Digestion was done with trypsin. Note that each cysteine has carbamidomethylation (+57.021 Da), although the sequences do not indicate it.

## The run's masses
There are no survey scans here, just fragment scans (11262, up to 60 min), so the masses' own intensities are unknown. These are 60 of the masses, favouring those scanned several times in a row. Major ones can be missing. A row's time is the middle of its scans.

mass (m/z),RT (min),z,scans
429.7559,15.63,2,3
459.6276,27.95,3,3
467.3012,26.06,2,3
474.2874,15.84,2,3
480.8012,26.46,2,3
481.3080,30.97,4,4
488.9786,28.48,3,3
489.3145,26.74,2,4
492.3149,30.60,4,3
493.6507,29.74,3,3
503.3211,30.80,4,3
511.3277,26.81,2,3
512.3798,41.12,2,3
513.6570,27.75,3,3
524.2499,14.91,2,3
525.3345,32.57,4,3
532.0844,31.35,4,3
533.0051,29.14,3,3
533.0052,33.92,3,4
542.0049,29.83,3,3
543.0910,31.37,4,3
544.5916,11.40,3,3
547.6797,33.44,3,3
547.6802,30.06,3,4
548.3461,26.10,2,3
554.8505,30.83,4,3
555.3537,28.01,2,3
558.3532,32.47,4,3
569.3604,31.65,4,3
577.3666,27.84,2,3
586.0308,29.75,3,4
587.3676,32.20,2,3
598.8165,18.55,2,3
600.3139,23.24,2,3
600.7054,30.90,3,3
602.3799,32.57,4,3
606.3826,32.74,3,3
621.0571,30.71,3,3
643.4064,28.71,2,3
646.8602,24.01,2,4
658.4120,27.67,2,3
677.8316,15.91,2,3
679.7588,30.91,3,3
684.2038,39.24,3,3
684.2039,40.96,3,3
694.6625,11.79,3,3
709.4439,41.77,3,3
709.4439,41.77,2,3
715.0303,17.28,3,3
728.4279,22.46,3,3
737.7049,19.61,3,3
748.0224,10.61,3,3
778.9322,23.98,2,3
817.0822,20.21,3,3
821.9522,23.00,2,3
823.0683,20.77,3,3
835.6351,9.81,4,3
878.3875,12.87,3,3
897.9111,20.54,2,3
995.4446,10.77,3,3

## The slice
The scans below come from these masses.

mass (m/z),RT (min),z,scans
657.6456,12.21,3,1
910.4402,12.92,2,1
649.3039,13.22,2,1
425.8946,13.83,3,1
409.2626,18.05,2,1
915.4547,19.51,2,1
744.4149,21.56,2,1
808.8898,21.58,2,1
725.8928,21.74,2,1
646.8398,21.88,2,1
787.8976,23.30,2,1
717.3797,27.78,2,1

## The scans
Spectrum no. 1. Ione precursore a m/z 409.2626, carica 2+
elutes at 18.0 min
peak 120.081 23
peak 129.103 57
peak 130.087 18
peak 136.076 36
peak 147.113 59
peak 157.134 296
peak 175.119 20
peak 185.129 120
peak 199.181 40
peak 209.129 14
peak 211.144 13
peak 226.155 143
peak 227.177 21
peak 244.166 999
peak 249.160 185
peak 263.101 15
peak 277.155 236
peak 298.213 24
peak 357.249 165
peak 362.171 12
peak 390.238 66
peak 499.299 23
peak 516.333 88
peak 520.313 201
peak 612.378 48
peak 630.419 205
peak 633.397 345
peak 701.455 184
Match: ALLYIPK, secure, 99%
Identified fragments: 129.103 -> y1-H2O; 130.087 -> y1-NH3; 136.076 -> imm(Y); 147.113 -> y1; 157.134 -> a2; 185.129 -> b2; 199.181 -> LL-CO internal; 211.144 -> IP internal; 226.155 -> y2-H2O; 227.177 -> LL internal; 244.166 -> y2; 249.160 -> LY-CO internal; 277.155 -> LY internal; 298.213 -> b3; 357.249 -> y3; 390.238 -> LLY internal; 520.313 -> y4; 633.397 -> y5

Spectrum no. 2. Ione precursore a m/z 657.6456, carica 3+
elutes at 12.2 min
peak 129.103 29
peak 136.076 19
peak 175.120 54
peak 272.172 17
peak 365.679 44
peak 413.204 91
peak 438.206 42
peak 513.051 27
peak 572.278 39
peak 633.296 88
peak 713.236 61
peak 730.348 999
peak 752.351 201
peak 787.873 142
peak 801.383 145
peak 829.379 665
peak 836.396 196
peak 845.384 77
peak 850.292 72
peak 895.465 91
Match: GRQETAGEPSLDPGSGAADR, probable, 90%
Identified fragments: 175.120 -> y1; 365.679 -> y8++; 413.204 -> PSLD internal; 572.278 -> b5; 633.296 -> y7; 730.348 -> y8; 801.383 -> a8; 829.379 -> b8; 845.384 -> y9

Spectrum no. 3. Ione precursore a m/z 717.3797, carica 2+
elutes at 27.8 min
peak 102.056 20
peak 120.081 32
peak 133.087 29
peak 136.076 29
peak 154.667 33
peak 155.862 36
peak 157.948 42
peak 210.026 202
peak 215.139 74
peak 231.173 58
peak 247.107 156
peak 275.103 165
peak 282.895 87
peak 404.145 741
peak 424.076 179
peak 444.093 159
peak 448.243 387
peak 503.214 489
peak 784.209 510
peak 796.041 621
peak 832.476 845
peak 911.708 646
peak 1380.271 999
Match: [-17.0265]-QYEVVSALLTEAK, probable, 90%
Identified fragments: 102.056 -> imm(E); 136.076 -> imm(Y); 215.139 -> LT internal; 247.107 -> a2; 275.103 -> b2; 404.145 -> b3; 448.243 -> y4; 503.214 -> b4; 832.476 -> y8

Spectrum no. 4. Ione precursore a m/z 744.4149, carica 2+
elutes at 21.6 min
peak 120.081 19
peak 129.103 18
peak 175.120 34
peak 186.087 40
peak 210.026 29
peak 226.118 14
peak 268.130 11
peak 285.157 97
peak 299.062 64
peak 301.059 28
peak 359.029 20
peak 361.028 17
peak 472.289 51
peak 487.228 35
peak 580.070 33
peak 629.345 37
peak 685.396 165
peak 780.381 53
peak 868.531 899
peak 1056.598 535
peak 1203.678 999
Match: NAVFSTPLSVPSLR, probable, 90%
Identified fragments: 120.081 -> imm(F); 175.120 -> y1; 186.087 -> b2; 268.130 -> b3-NH3; 285.157 -> b3; 472.289 -> y4; 868.531 -> y8; 1056.598 -> y10; 1203.678 -> y11

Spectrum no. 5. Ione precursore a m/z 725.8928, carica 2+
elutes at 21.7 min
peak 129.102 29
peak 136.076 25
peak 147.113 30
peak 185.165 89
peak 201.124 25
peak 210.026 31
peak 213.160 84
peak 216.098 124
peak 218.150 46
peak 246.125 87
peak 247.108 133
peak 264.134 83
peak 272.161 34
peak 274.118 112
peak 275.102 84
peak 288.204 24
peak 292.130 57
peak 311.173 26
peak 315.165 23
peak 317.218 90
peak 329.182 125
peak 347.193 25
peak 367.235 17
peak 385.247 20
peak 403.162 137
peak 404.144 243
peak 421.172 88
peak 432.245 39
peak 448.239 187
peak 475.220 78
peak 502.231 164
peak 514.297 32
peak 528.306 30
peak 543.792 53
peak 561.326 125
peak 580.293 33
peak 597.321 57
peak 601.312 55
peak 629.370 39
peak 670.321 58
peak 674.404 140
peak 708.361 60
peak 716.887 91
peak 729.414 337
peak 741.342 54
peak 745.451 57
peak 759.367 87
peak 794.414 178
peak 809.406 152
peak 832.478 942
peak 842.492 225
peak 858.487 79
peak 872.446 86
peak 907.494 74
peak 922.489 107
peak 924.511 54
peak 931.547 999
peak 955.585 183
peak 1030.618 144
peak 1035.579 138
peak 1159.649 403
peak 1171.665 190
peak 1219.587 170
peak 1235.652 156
Against scan 3, the neutral mass is about 17.03 Da heavier. The peaks in common include scan 3's y4 and y8. Moved by the same mass: scan 3's b2 to 292.130, b3 to 421.172.
Match: QYEVVSALLTEAK, secure, 99%
Identified fragments: 129.102 -> y1-H2O; 136.076 -> imm(Y); 147.113 -> y1; 201.124 -> y2-NH3; 218.150 -> y2; 264.134 -> a2; 272.161 -> SAL internal; 274.118 -> b2-H2O; 275.102 -> b2-NH3; 292.130 -> b2; 329.182 -> y3-H2O; 347.193 -> y3; 385.247 -> SALL internal; 403.162 -> b3-H2O; 404.144 -> b3-NH3; 421.172 -> b3; 448.239 -> y4; 502.231 -> b4-H2O; 561.326 -> y5; 674.404 -> y6; 716.887 -> precursor-H2O++; 745.451 -> y7; 759.367 -> b7-H2O; 832.478 -> y8; 872.446 -> b8-H2O; 931.547 -> y9; 1030.618 -> y10; 1159.649 -> y11

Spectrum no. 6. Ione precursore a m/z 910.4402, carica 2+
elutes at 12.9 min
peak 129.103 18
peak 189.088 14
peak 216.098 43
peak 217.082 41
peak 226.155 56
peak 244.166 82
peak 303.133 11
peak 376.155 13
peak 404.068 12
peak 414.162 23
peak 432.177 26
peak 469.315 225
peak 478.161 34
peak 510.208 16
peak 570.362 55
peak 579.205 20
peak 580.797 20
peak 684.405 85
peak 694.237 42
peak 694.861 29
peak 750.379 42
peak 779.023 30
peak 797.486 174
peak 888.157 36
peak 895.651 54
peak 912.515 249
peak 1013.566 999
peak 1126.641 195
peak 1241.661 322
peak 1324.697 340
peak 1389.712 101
Match: SESQM[+15.9949]DITDINTPKPK, secure, 99%
Identified fragments: 129.103 -> y1-H2O; 189.088 -> a2; 216.098 -> SQ internal; 217.082 -> b2; 226.155 -> y2-H2O; 244.166 -> y2; 376.155 -> M[+15.9949]DI internal; 414.162 -> b4-H2O; 432.177 -> b4; 469.315 -> y4; 478.161 -> SQM[+15.9949]D internal; 570.362 -> y5; 579.205 -> b5; 684.405 -> y6; 694.237 -> b6; 694.861 -> y12++; 750.379 -> y13-NH3++; 797.486 -> y7; 912.515 -> y8; 1013.566 -> y9; 1126.641 -> y10

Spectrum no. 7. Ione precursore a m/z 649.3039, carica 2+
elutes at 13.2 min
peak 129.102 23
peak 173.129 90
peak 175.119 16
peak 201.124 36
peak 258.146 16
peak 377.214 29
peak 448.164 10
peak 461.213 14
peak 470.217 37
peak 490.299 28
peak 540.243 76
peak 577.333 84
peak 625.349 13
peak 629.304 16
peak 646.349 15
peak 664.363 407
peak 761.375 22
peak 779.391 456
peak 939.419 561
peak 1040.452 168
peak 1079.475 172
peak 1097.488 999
Match: SLGTCDSSLTTR, secure, 99%
Identified fragments: 173.129 -> a2; 175.119 -> y1; 201.124 -> b2; 258.146 -> b3; 377.214 -> y3; 461.213 -> y8-H2O++; 470.217 -> y8++; 490.299 -> y4; 540.243 -> y10-H2O++; 577.333 -> y5; 646.349 -> y6-H2O; 664.363 -> y6; 761.375 -> y7-H2O; 779.391 -> y7; 939.419 -> y8; 1079.475 -> y10-H2O; 1097.488 -> y10

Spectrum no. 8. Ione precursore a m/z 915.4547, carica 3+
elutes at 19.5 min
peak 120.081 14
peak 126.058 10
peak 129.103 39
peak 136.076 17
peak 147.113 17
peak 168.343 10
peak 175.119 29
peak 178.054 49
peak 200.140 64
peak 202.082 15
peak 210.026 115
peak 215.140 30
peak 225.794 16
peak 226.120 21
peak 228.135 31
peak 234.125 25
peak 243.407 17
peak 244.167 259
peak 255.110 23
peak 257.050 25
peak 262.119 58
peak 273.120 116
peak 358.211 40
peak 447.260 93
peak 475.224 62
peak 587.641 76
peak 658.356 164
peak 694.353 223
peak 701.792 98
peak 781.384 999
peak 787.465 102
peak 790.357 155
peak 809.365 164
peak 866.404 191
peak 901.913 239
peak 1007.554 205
Match: none found

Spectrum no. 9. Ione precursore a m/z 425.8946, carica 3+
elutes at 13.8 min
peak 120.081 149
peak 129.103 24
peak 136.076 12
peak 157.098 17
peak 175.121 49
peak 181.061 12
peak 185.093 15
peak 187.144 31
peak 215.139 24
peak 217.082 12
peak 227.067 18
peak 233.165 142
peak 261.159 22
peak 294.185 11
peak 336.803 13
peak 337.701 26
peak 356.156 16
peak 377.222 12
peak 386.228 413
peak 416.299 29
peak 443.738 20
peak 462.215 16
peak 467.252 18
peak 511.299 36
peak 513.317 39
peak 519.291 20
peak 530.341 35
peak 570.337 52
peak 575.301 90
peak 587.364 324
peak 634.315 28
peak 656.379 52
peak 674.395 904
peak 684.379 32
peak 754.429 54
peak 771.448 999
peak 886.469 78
Match: FLEDPSGNLKR, secure, 99%
Identified fragments: 120.081 -> imm(F); 157.098 -> PS-CO internal; 175.121 -> y1; 185.093 -> PS internal; 233.165 -> a2; 261.159 -> b2; 294.185 -> y5++; 337.701 -> y6++; 356.156 -> PSGN internal; 377.222 -> y7-H2O++; 386.228 -> y7++; 416.299 -> y3; 443.738 -> y8++; 513.317 -> y4-NH3; 530.341 -> y4; 570.337 -> y5-NH3; 587.364 -> y5; 656.379 -> y6-H2O; 674.395 -> y6; 771.448 -> y7; 886.469 -> y8

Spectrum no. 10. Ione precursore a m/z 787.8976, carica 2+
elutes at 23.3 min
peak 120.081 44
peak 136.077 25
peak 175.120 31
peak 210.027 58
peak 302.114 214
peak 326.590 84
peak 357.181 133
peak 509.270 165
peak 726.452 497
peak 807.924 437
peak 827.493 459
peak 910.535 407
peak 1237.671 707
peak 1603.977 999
Match: DWAEVM[+15.9949]TPLEIVR, probable, 90%
Identified fragments: 175.120 -> y1; 302.114 -> b2; 726.452 -> y6; 827.493 -> y7; 910.535 -> y8-CH4SO

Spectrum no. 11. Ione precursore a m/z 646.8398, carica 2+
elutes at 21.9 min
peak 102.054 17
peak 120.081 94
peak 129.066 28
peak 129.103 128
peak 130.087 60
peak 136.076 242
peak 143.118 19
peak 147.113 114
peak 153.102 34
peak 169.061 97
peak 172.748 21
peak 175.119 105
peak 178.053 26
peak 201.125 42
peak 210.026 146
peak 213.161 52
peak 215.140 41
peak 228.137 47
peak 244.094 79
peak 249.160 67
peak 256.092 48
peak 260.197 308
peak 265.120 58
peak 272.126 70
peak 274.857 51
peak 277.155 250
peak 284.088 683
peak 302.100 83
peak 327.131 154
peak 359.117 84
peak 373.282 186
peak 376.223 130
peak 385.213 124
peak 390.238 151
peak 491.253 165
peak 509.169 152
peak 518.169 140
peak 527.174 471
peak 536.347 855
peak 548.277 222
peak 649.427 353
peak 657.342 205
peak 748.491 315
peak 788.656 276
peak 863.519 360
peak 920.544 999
Match: EGDAGDVLYILK, secure, 99%
Identified fragments: 102.054 -> a1; 129.066 -> AG internal; 129.103 -> y1-H2O; 130.087 -> y1-NH3; 136.076 -> imm(Y); 147.113 -> y1; 169.061 -> b2-H2O; 213.161 -> VL internal; 244.094 -> GDA internal; 249.160 -> LY-CO internal; 260.197 -> y2; 272.126 -> GDV internal; 277.155 -> LY internal; 284.088 -> b3-H2O; 302.100 -> b3; 359.117 -> DAGD internal; 373.282 -> y3; 376.223 -> VLY internal; 390.238 -> LYI internal; 491.253 -> DVLY internal; 527.174 -> b6-H2O; 536.347 -> y4; 649.427 -> y5; 748.491 -> y6; 863.519 -> y7; 920.544 -> y8

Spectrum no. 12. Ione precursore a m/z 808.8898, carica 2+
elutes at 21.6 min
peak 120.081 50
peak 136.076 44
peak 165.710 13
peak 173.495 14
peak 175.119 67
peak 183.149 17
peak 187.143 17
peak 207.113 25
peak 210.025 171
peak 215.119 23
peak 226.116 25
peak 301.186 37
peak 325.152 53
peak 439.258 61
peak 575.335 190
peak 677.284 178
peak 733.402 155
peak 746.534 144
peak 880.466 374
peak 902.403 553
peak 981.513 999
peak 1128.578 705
Match: ADGSSAFTFGTPVGFR, probable, 90%
Identified fragments: 120.081 -> imm(F); 175.119 -> y1; 575.335 -> y5; 733.402 -> y7; 880.466 -> y8; 981.513 -> y9; 1128.578 -> y10

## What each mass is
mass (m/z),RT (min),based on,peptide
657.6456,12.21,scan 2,GRQETAGEPSLDPGSGAADR
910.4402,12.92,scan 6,SESQM[+15.9949]DITDINTPKPK
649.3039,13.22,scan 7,SLGTCDSSLTTR
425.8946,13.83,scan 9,FLEDPSGNLKR
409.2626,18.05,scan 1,ALLYIPK
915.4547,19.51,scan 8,unknown
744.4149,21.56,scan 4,NAVFSTPLSVPSLR
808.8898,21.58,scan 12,ADGSSAFTFGTPVGFR
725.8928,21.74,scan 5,QYEVVSALLTEAK
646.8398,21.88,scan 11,EGDAGDVLYILK
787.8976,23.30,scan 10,DWAEVM[+15.9949]TPLEIVR
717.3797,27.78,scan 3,[-17.0265]-QYEVVSALLTEAK